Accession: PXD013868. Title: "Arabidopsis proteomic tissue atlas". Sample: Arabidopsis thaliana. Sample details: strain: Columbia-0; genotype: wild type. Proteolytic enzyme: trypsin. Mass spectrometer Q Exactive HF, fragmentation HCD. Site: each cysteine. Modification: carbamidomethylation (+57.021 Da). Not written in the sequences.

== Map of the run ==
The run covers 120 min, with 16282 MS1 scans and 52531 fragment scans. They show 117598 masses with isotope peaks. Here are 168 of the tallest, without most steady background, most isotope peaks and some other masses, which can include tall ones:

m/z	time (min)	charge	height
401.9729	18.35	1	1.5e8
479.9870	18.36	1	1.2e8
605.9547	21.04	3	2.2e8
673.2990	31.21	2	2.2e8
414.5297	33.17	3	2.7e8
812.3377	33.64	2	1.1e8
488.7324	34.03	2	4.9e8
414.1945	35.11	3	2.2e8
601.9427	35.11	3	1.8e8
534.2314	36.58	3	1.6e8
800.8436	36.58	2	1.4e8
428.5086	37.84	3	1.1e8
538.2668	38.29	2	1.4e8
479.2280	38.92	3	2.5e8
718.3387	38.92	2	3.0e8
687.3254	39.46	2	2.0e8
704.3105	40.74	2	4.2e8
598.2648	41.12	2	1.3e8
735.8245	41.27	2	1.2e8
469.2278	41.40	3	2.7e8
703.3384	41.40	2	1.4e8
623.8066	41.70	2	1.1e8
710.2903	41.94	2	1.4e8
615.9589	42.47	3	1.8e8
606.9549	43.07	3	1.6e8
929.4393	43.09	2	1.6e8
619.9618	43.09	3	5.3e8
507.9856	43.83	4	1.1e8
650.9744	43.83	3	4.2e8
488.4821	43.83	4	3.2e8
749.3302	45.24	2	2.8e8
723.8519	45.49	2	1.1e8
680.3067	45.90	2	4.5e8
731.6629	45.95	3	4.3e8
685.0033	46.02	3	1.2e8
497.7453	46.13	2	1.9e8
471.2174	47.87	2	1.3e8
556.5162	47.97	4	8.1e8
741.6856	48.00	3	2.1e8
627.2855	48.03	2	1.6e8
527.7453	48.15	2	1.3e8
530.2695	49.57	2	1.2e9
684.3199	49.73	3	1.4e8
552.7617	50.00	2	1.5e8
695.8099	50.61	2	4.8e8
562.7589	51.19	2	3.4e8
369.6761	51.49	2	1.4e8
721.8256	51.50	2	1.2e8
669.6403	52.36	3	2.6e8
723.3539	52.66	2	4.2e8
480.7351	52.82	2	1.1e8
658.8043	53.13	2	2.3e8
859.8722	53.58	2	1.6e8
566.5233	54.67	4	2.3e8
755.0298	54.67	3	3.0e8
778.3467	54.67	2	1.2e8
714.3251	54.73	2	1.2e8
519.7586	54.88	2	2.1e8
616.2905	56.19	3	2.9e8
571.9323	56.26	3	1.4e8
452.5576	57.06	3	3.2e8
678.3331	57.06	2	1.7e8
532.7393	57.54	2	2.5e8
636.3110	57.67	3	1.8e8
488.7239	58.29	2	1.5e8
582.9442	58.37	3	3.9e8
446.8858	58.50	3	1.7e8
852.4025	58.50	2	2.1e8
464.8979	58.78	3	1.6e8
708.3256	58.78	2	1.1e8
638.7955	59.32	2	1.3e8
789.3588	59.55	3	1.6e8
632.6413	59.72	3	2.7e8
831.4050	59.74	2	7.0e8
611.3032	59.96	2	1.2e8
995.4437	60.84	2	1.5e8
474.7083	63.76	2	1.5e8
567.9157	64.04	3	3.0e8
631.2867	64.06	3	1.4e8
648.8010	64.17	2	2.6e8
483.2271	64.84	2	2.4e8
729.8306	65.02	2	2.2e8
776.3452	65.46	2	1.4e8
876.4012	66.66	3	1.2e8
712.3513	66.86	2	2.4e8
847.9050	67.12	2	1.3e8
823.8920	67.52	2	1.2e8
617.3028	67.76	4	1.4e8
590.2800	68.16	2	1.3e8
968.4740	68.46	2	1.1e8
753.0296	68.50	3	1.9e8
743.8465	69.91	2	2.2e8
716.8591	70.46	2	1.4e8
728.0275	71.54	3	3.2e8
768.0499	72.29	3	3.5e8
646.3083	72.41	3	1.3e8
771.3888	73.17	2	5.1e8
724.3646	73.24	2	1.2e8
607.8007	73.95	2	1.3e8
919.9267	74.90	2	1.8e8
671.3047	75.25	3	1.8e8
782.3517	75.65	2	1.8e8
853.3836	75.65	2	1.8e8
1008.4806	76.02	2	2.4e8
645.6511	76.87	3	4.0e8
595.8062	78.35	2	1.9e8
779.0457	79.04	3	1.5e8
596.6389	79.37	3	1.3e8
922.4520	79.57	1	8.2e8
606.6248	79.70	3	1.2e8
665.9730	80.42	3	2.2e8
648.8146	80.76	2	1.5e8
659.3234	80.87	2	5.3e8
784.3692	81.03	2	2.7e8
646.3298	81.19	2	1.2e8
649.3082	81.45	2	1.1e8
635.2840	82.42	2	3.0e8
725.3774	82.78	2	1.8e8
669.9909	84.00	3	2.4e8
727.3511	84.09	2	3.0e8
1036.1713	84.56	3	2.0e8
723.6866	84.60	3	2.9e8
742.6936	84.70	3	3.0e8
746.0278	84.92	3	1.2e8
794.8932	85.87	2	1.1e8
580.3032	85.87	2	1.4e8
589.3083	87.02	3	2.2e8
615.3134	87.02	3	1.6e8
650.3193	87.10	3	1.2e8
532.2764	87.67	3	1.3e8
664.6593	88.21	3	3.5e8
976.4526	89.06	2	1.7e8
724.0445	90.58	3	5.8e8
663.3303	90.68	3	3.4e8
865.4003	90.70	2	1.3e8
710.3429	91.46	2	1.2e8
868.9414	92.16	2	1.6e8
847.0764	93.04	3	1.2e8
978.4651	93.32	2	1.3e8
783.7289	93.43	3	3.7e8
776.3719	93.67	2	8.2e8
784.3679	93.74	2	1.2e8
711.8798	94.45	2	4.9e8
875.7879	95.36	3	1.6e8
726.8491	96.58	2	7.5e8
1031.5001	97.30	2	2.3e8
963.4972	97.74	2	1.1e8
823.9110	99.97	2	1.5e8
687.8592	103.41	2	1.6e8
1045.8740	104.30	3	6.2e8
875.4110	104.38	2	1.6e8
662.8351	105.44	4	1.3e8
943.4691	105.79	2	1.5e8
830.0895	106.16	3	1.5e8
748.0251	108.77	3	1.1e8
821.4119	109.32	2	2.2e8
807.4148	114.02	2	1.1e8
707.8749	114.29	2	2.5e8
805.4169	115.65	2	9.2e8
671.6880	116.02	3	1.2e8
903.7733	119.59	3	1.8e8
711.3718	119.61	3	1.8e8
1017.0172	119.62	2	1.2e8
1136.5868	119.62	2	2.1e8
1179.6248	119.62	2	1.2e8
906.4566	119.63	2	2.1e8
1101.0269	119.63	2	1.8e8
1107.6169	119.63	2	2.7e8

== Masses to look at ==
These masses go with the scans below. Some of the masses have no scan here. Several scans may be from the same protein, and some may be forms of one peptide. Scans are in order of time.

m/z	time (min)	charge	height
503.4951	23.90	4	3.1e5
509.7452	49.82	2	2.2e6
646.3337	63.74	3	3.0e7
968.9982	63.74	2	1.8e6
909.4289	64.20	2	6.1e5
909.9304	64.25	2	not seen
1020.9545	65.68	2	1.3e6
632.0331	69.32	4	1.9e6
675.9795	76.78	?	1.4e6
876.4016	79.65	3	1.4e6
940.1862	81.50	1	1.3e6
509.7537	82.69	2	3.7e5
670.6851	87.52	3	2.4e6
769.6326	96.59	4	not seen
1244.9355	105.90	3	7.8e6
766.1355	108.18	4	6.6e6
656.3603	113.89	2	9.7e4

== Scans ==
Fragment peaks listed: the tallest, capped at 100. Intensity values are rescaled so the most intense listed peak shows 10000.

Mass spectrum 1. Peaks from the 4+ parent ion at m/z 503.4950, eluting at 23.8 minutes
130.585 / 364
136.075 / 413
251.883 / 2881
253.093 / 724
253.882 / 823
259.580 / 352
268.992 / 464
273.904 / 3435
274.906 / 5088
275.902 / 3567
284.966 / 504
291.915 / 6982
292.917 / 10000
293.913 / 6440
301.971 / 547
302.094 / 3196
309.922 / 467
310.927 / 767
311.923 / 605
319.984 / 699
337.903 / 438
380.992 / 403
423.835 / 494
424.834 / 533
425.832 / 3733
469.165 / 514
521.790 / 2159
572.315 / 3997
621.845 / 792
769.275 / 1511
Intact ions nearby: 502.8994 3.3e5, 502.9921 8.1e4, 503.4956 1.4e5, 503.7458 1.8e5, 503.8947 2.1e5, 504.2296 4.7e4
Best match: DHSEQGDVTGDNIRPSKR
Reliability: 90%
Other possibilities: none
Protein: Uncharacterized protein At3g17160 (At3g17160, Q84W99)
Ions assigned: y10^2 at 572.315, y9^2 at 521.790, b7 at 769.275, y11^2 at 621.845, b2 at 253.093, b4 at 469.165

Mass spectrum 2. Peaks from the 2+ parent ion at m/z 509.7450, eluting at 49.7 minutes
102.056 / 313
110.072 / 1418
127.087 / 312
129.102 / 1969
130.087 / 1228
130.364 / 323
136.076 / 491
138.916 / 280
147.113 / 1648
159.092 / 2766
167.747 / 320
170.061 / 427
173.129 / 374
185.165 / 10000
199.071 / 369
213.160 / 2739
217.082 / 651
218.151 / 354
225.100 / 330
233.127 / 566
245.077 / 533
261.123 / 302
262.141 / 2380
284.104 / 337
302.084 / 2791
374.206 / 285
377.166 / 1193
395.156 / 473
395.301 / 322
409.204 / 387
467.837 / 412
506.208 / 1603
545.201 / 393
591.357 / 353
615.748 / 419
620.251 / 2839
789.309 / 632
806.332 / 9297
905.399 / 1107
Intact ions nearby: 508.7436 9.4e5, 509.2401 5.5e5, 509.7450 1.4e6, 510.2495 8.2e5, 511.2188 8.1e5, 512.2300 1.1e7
Best match: LVWNEDDK
Reliability: 99%
Other possibilities: none
Protein: Transcription factor bHLH13 (BHLH13, Q9LNJ5)
Ions assigned: a2 at 185.165, y6 at 806.332, y5 at 620.251, Imm-W at 159.092, b2 at 213.160, y2 at 262.141, y1-H2O at 129.102, y1 at 147.113, y4 at 506.208, y1-NH3 at 130.087, y3 at 377.166, y7 at 905.399, ED-CO internal at 217.082, y6-NH3 at 789.309, ED internal at 245.077, y6-NH3^2 at 395.156, WNED internal at 545.201, Imm-E at 102.056

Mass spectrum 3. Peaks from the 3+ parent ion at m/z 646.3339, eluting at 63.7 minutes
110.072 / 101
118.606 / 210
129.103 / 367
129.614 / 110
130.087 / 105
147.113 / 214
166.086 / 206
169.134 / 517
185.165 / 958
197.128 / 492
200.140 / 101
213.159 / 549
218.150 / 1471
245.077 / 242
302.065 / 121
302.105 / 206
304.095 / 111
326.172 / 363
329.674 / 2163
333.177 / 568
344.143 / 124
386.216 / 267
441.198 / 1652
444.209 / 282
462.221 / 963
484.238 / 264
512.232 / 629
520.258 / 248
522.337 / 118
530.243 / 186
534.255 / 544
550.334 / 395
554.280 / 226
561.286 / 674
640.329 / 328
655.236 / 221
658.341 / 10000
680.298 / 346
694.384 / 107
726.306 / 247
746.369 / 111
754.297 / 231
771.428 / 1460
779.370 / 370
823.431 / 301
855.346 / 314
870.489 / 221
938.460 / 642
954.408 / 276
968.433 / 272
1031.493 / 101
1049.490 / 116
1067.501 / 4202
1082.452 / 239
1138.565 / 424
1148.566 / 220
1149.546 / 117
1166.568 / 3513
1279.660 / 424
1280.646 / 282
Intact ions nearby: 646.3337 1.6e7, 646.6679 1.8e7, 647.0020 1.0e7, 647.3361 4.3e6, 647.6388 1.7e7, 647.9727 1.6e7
Best match: VLTVHGSEDEVIPVEDAK
Reliability: 99%
Other possibilities: none
Protein: Serine aminopeptidase S33 domain-containing protein (At3g47590, A0A654FDN1)
Ions assigned: y6 at 658.341, b10 at 1067.501, b11 at 1166.568, y6^2 at 329.674, PVED internal at 441.198, y2 at 218.150, y7 at 771.428, y4 at 462.221, a2 at 185.165, y5 at 561.286, b9 at 938.460, PVEDA internal at 512.232, y3 at 333.177, b2 at 213.159, b10^2 at 534.255, PV-CO internal at 169.134, PV internal at 197.128, b12 at 1279.660, b5 at 550.334, y1-H2O at 129.103, PVE internal at 326.172, b12^2 at 640.329, b8 at 823.431, y4-H2O at 444.209, y7^2 at 386.216, ED internal at 245.077, y8 at 870.489, b11-H2O at 1148.566, y1 at 147.113, DEV internal at 344.143, a5 at 522.337, b10-H2O at 1049.490, b7 at 694.384, y1-NH3 at 130.087, y2-H2O at 200.140, Imm-H at 110.072

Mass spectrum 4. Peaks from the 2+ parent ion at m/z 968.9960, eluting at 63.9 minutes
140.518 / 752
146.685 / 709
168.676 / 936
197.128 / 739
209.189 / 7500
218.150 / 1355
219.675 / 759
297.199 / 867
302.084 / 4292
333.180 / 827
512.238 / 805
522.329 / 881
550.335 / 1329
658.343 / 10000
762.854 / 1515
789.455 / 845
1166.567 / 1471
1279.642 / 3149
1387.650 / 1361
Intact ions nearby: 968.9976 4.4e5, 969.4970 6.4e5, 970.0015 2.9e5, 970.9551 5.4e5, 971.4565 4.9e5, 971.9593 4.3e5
Same neutral mass as scan 3, in a different charge state and at about the same time. Shared peaks include that scan's b5, b11, b12, y2, y3 and y6.
Best match: VLTVHGSEDEVIPVEDAK
Reliability: 90%
Other possibilities: none
Protein: Serine aminopeptidase S33 domain-containing protein (At3g47590, A0A654FDN1)
Ions assigned: y6 at 658.343, b12 at 1279.642, y14^2 at 762.854, b11 at 1166.567, y13 at 1387.650, y2 at 218.150, b5 at 550.335, y3 at 333.180, PVEDA internal at 512.238, PV internal at 197.128

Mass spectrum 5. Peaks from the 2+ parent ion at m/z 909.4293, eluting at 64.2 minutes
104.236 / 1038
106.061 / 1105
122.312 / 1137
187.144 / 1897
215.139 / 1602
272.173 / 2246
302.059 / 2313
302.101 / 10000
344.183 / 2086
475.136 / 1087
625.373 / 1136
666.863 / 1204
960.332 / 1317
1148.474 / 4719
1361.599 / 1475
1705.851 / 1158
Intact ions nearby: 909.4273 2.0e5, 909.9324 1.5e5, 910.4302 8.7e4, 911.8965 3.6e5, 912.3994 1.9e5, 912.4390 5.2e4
Best match: TLEINVSNENVEDDAR
Reliability: 90%
Other possibilities: none
Protein: RING-type E3 ubiquitin transferase (AT9943_LOCUS16726, A0A7G2F120)
Ions assigned: DDA internal at 302.101, y10 at 1148.474, b3 at 344.183, a2 at 187.144, b2 at 215.139, y12 at 1361.599

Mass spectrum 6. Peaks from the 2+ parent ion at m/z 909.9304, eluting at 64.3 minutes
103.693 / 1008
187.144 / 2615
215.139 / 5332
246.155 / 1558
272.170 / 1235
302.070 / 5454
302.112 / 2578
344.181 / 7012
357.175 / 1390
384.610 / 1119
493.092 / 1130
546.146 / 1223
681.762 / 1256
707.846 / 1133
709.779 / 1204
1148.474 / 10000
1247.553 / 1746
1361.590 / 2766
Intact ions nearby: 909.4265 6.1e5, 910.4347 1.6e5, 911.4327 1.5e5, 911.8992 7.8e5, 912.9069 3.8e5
Best match: TLEINVSNENVEDDAR at M+1
Reliability: 90%
Other possibilities: none
Protein: RING-type E3 ubiquitin transferase (AT9943_LOCUS16726, A0A7G2F120)
Ions assigned: y10 at 1148.474, b3 at 344.181, b2 at 215.139, y12 at 1361.590, a2 at 187.144, y11 at 1247.553, y2 at 246.155, EIN internal at 357.175

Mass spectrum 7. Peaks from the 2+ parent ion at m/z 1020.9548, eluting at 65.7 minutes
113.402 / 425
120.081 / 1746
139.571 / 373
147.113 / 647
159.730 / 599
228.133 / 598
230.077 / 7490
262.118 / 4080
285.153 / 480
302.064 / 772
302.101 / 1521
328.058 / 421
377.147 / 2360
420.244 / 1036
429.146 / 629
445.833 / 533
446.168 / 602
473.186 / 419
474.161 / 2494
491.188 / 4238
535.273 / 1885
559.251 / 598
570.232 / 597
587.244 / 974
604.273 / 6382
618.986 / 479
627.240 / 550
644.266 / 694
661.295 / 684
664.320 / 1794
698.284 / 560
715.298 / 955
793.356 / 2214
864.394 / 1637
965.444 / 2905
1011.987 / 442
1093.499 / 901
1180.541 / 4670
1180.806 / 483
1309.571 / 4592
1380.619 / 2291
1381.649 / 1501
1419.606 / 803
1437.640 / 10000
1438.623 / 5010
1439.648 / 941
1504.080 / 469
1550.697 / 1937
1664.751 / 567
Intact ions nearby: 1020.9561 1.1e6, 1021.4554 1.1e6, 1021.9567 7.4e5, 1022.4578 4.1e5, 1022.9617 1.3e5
Best match: DNFNLGAESQTAEEDSSVK
Reliability: 99%
Other possibilities: none
Protein: N-lysine methyltransferase (At1g78150, F4IA48)
Ions assigned: y14 at 1437.640, b2 at 230.077, b5 at 604.273, y11 at 1180.541, y12 at 1309.571, b4 at 491.188, NF internal at 262.118, y9 at 965.444, b4-NH3 at 474.161, b3 at 377.147, y13 at 1380.619, y7 at 793.356, y15 at 1550.697, y5 at 535.273, y6 at 664.320, Imm-F at 120.081, y8 at 864.394, y4 at 420.244, b5-NH3 at 587.244, b7-NH3 at 715.298, y10 at 1093.499, y14-H2O at 1419.606, b6-NH3 at 644.266, b6 at 661.295, y1 at 147.113, NL internal at 228.133, y16 at 1664.751, NLG internal at 285.153

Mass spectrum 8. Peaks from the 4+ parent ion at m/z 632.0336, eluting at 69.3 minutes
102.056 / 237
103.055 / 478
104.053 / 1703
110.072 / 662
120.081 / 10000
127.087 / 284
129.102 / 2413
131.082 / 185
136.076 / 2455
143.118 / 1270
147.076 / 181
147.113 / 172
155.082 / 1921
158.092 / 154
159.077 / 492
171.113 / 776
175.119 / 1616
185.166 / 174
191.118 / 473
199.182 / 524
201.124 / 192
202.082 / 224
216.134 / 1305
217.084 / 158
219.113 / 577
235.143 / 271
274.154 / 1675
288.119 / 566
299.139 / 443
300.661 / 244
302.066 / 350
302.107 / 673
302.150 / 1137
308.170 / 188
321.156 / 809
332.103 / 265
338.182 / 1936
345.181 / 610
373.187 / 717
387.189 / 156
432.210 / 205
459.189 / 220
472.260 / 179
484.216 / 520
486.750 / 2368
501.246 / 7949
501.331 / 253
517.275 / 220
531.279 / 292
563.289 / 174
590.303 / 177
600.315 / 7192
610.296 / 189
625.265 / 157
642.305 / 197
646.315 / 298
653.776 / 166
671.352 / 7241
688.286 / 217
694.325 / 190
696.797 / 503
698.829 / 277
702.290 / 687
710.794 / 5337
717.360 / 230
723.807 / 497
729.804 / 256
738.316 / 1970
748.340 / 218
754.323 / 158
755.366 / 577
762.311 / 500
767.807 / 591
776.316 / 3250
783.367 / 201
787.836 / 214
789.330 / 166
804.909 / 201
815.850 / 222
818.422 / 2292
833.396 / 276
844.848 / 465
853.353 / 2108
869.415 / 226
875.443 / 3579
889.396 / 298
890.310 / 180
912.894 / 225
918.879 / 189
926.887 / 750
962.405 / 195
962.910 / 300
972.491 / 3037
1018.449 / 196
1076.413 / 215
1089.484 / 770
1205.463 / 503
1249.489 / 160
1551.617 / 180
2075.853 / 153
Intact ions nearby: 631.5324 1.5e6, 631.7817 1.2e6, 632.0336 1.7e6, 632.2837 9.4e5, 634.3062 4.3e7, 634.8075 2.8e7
Best match: SKESVYEHECGNMPGFAVYYR at M+2
Reliability: 99%
Other possibilities: none
Protein: THO complex subunit 2 (THO2, F4IAT2)
Ions assigned: Imm-F at 120.081, y3 at 501.246, y5 at 671.352, y4 at 600.315, b12^2 at 710.794, y7 at 875.443, b13^2 at 776.316, y8 at 972.491, Imm-Y at 136.076, y8^2 at 486.750, y6 at 818.422, b15^2 at 853.353, y2 at 338.182, PG internal at 155.082, Imm-M at 104.053, y1 at 175.119, b2 at 216.134, AV-CO internal at 143.118, PGF internal at 302.150, y2-NH3 at 321.156, AV internal at 171.113, b9 at 1089.484, b16^2 at 926.887, PGFA internal at 373.187, Imm-H at 110.072, b3 at 345.181, b13-NH3^2 at 767.807, FA internal at 219.113, y3-NH3 at 484.216, FA-CO internal at 191.118, b17^2 M+1 at 962.910, b5 at 531.279, PG-CO internal at 127.087, CGN internal at 332.103, y4^2 at 300.661, Imm-E at 102.056, b4 at 432.210, b17^2 at 962.405, b13 at 1551.617, PGFAV internal at 472.260, b11^2 at 653.776, ES internal at 217.084, b10^2 at 625.265, y1-NH3 at 158.092

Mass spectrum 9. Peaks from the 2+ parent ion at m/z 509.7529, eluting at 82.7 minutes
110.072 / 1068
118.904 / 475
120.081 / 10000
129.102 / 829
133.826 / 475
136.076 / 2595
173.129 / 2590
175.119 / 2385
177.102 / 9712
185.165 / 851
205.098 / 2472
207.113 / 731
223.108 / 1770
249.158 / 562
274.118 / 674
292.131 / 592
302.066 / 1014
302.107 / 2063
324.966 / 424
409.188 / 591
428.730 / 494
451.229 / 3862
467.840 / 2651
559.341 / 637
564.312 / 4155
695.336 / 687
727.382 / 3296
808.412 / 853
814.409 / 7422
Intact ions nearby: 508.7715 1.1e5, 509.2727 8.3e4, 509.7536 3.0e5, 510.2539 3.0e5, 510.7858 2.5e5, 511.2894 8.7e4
Best match: GFSYLFER
Reliability: 99%
Other possibilities: none
Protein: PHD-finger and DNA binding domain-containing protein (At5g12400, F4K0Y2)
Ions assigned: Imm-F at 120.081, a2 at 177.102, y6 at 814.409, y4 at 564.312, y3 at 451.229, y5 at 727.382, Imm-Y at 136.076, b2 at 205.098, y1 at 175.119, b3-H2O at 274.118, b3 at 292.131

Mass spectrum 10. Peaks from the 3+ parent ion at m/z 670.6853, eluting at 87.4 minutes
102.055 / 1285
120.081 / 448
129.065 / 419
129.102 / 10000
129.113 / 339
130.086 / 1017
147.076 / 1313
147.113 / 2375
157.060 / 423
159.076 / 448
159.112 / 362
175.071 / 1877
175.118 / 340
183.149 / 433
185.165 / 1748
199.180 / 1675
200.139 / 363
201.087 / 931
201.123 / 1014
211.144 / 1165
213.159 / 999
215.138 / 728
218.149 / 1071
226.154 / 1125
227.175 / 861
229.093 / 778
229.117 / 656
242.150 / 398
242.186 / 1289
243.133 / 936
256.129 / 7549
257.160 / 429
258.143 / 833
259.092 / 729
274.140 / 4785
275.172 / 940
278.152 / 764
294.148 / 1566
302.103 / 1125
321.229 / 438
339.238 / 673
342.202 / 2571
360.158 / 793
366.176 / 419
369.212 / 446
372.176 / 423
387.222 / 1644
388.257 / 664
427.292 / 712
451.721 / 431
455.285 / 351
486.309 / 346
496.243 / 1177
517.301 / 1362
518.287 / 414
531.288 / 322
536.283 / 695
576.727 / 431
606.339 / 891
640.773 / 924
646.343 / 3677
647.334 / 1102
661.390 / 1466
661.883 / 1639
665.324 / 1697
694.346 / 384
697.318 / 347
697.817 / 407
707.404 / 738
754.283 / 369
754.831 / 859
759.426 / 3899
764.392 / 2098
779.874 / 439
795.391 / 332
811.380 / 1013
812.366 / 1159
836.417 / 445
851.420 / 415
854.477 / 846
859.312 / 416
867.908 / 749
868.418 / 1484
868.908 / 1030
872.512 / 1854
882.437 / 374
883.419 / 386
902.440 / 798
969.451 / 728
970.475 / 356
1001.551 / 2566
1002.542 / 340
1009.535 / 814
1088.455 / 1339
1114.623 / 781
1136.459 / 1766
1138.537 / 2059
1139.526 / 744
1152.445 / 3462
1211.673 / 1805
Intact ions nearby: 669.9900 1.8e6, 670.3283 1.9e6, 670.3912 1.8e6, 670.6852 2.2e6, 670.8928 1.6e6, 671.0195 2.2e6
Best match: EVHVAEVSSAELLEEIQK
Reliability: 98%
Other possibilities: none
Protein: PHD-finger and DNA binding domain-containing protein (At5g12400, F4K0Y2)
Ions assigned: y1-H2O at 129.102, VSS-H2O internal at 256.129, VSS internal at 274.140, y6 at 759.426, y5 at 646.343, y8 at 1001.551, y1 at 147.113, b7 at 764.392, b11 at 1138.537, y7 at 872.512, b6 at 665.324, y4 at 517.301, a1 at 102.055, b10-H2O^2 at 496.243, y1-NH3 at 130.086, a2 at 201.123, y2 at 275.172, y2-NH3 at 258.143, b5 at 536.283, y3 at 388.257, b2 at 229.117, y2-H2O at 257.160, LEE internal at 372.176, b3 at 366.176, b8 at 851.420

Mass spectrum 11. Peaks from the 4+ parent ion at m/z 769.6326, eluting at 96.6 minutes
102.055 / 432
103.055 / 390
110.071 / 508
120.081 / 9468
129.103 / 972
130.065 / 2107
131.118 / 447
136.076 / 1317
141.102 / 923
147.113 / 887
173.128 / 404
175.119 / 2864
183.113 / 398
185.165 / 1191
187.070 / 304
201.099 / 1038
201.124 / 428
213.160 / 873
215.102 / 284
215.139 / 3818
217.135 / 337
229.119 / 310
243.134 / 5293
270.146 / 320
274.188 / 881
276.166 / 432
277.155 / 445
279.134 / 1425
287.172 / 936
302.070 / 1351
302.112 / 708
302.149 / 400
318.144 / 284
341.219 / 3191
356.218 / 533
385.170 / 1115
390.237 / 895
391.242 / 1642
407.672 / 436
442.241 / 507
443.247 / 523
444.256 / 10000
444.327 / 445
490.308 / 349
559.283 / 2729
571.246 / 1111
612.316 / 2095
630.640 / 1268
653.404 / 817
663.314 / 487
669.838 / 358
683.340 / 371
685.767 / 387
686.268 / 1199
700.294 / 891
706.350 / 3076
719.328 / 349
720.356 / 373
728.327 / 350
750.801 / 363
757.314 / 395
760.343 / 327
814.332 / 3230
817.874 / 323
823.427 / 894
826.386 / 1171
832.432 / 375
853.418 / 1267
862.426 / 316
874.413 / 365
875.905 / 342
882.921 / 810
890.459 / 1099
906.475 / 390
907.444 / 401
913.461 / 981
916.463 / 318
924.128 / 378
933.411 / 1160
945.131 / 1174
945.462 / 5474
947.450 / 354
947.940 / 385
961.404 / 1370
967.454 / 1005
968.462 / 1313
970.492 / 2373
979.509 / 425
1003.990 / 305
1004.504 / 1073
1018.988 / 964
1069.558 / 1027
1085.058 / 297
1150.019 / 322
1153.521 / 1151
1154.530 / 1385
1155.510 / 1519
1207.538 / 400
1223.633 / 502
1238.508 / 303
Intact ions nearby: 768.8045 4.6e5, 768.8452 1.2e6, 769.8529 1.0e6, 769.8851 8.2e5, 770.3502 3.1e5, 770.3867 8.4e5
Best match: LEIVEGANHGYTEHQSQLVSTVM[+15.9949]EFIK
Reliability: 90%
Other possibilities: none
Protein: Serine aminopeptidase S33 domain-containing protein (At3g47590, A0A654FDN1)
Ions assigned: Imm-F at 120.081, b2 at 243.134, a2 at 215.139, QLV internal at 341.219, y8 at 970.492, Imm-Y at 136.076, y25^3 at 945.131, y9 at 1069.558, y1-H2O at 129.103, y3-NH3 at 390.237, y14-NH3^2 at 823.427, y1 at 147.113, b3 at 356.218, Imm-H at 110.071, y7^2 at 442.241, Imm-E at 102.055, y24^3 at 907.444, y5 at 683.340, y23^3 at 874.413, b17^2 at 947.450, b18^2 at 1003.990

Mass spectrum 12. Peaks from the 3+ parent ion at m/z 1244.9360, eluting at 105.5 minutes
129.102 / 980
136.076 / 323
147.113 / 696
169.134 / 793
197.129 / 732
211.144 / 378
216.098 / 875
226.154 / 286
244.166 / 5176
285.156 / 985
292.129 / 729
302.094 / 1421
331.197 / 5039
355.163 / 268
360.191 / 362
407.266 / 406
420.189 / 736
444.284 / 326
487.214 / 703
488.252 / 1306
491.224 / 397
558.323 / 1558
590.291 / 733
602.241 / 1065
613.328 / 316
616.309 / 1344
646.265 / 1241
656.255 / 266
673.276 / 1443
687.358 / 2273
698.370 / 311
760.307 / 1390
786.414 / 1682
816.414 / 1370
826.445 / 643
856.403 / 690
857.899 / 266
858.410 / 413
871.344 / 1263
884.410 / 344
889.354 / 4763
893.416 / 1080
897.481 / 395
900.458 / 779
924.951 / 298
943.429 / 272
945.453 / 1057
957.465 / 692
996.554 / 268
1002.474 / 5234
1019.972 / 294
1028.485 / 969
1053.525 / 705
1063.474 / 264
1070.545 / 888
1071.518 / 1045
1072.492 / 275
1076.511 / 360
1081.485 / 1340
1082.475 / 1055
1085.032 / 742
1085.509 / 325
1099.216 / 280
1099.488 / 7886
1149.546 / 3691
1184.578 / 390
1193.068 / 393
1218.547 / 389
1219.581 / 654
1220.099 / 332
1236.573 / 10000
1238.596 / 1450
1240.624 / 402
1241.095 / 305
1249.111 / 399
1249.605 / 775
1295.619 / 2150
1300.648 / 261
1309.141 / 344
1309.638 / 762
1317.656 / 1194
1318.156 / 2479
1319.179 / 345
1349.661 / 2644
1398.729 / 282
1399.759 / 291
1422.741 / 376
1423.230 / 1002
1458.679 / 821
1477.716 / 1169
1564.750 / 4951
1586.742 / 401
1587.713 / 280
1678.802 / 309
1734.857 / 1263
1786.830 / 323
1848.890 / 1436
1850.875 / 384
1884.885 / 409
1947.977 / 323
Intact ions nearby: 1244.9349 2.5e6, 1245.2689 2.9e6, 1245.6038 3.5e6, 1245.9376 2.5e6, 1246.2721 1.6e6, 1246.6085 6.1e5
Best match: NEKDDASEPLPVYQQAVNGISQISFGEEENLSPK
Reliability: 99%
Other possibilities: none
Protein: N-lysine methyltransferase (At1g78150, F4IA48)
Ions assigned: y11 at 1236.573, b10 at 1099.488, y9 at 1002.474, y2 at 244.166, y3 at 331.197, y14 at 1564.750, b8 at 889.354, y10 at 1149.546, y12 at 1349.661, y24^2 M+1 at 1318.156, y6 at 687.358, b12 at 1295.619, y5 at 558.323, b6 at 673.276, y17 at 1848.890, b7 at 760.307, y7 at 816.414, PVYQQ internal at 616.309, b10-H2O at 1081.485, PVYQ internal at 488.252, b8-H2O at 871.344, y16 at 1734.857, y24^2 at 1317.656, y13 at 1477.716, b16^2 at 893.416, b5 at 602.241, y8 at 945.453, b10-NH3 at 1082.475, AVN internal at 285.156, y1-H2O at 129.102, b19^2 at 1028.485, a2 at 216.098, b13 at 1458.679, PV-CO internal at 169.134, b23^2 M+1 at 1249.605, y24-NH3^2 M+1 at 1309.638, b20^2 at 1085.032, YQQ internal at 420.189, PV internal at 197.129, YQ internal at 292.129, b4 at 487.214, y1 at 147.113, y22^2 at 1219.581, b17 at 1884.885, PLPV internal at 407.266, b14 at 1586.742, b23^2 at 1249.111, YQQA internal at 491.224, y11-H2O at 1218.547, PL internal at 211.144, y26^2 at 1422.741, PVY internal at 360.191, b20-NH3^2 at 1076.511, b16-H2O^2 at 884.410, y24-NH3^2 at 1309.141, y4 at 444.284, y18 at 1947.977, Imm-Y at 136.076, y17^2 at 924.951, b19-NH3^2 at 1019.972, y2-H2O at 226.154, b3-NH3 at 355.163, b6-NH3 at 656.255, b15^2 at 857.899

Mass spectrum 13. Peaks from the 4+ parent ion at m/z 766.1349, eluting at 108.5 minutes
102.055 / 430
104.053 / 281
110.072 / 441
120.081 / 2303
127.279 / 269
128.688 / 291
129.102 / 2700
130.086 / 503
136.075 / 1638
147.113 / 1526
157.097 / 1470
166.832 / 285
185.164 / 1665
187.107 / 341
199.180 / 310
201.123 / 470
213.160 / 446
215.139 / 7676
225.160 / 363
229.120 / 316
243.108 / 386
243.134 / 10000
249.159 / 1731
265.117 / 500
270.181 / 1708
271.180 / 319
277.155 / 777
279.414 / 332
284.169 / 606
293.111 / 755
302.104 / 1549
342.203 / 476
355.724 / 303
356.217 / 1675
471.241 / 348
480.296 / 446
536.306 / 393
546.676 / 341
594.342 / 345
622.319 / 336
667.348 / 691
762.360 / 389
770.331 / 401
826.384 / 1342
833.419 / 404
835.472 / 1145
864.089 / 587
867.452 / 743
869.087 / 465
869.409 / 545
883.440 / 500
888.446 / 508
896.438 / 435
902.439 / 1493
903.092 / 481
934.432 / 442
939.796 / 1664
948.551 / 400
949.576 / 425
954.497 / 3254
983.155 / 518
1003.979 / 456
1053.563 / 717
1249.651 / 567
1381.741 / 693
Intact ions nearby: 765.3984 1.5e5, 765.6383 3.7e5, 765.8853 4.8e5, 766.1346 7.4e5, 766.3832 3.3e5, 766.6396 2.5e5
Best match: LEIVEGANHGYTEHQSQLVSTVMEFIK at M+2
Reliability: 90%
Other possibilities: none
Protein: Serine aminopeptidase S33 domain-containing protein (At3g47590, A0A654FDN1)
Ions assigned: b2 at 243.134, a2 at 215.139, y8 at 954.497, y1-H2O at 129.102, Imm-F at 120.081, b3 at 356.217, IV-CO internal at 185.164, y25^3 at 939.796, Imm-Y at 136.075, y1 at 147.113, y7 at 867.452, y9 at 1053.563, y12 at 1381.741, y5 at 667.348, y15^2 at 888.446, y1-NH3 at 130.086, YT internal at 265.117, EIV internal at 342.203, TV internal at 201.123, y23^3 at 869.087, b18^2 at 1003.979, IV internal at 213.160, Imm-H at 110.072, Imm-E at 102.055, y4 at 536.306, GAN internal at 243.108, EIVE internal at 471.241, VS internal at 187.107, VE internal at 229.120, Imm-M at 104.053

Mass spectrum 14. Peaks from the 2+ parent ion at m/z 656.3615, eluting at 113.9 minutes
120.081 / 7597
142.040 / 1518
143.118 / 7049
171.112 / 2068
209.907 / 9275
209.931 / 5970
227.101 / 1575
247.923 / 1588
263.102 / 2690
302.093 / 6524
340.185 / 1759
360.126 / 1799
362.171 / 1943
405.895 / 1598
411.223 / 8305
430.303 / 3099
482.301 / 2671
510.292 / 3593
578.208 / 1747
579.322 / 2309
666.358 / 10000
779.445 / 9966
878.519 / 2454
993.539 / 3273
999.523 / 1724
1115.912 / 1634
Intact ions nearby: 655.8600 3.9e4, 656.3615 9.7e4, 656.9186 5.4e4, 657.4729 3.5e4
Best match: GIFDVISGVTFR at M+1
Reliability: 99%
Other possibilities: none
Protein: rhamnogalacturonan endolyase (C24_LOCUS990, A0A5S9TIS2)
Ions assigned: y6 at 666.358, y7 at 779.445, Imm-F at 120.081, a2 at 143.118, y9 at 993.539, FD internal at 263.102, y8 at 878.519, y5 at 579.322, b2 at 171.112, FDV internal at 362.171

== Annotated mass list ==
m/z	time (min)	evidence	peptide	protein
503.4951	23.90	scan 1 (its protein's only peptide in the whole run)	DHSEQGDVTGDNIRPSKR	Uncharacterized protein At3g17160 (Q84W99) (rests on one peptide)
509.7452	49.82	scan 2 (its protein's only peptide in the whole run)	LVWNEDDK	BHLH13 (rests on one peptide)
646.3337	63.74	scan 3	VLTVHGSEDEVIPVEDAK	Serine aminopeptidase S33 domain-containing protein (A0A654FDN1)
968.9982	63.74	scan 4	VLTVHGSEDEVIPVEDAK	Serine aminopeptidase S33 domain-containing protein (A0A654FDN1)
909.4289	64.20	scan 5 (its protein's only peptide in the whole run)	TLEINVSNENVEDDAR	RING-type E3 ubiquitin transferase (A0A7G2F120) (rests on one peptide)
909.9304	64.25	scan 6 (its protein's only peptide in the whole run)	TLEINVSNENVEDDAR at M+1	RING-type E3 ubiquitin transferase (A0A7G2F120) (rests on one peptide)
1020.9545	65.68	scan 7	DNFNLGAESQTAEEDSSVK	N-lysine methyltransferase (F4IA48)
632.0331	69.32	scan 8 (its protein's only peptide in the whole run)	SKESVYEHECGNMPGFAVYYR at M+2	THO2 (rests on one peptide)
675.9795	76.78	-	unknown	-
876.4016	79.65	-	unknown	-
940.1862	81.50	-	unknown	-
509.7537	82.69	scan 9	GFSYLFER	PHD-finger and DNA binding domain-containing protein (F4K0Y2)
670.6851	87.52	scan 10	EVHVAEVSSAELLEEIQK	PHD-finger and DNA binding domain-containing protein (F4K0Y2)
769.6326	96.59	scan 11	LEIVEGANHGYTEHQSQLVSTVM[+15.9949]EFIK	Serine aminopeptidase S33 domain-containing protein (A0A654FDN1)
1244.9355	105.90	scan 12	NEKDDASEPLPVYQQAVNGISQISFGEEENLSPK	N-lysine methyltransferase (F4IA48)
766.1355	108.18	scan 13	LEIVEGANHGYTEHQSQLVSTVMEFIK at M+2	Serine aminopeptidase S33 domain-containing protein (A0A654FDN1)
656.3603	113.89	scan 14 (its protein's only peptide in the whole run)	GIFDVISGVTFR at M+1	rhamnogalacturonan endolyase (A0A5S9TIS2) (rests on one peptide)

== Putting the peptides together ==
- Scans 3, 4, 11 and 13: 2 peptides of Serine aminopeptidase S33 domain-containing protein (At3g47590, A0A654FDN1). These scans cover residues 248-265 and 276-302 of its 309 residues.
- Scans 7 and 12: 2 peptides of N-lysine methyltransferase (At1g78150, F4IA48). These scans cover residues 115-148 and 212-230 of its 303 residues.
- Scans 9 and 10: 2 peptides of PHD-finger and DNA binding domain-containing protein (At5g12400, F4K0Y2). These scans cover residues 260-277 and 1309-1316 of its 1602 residues.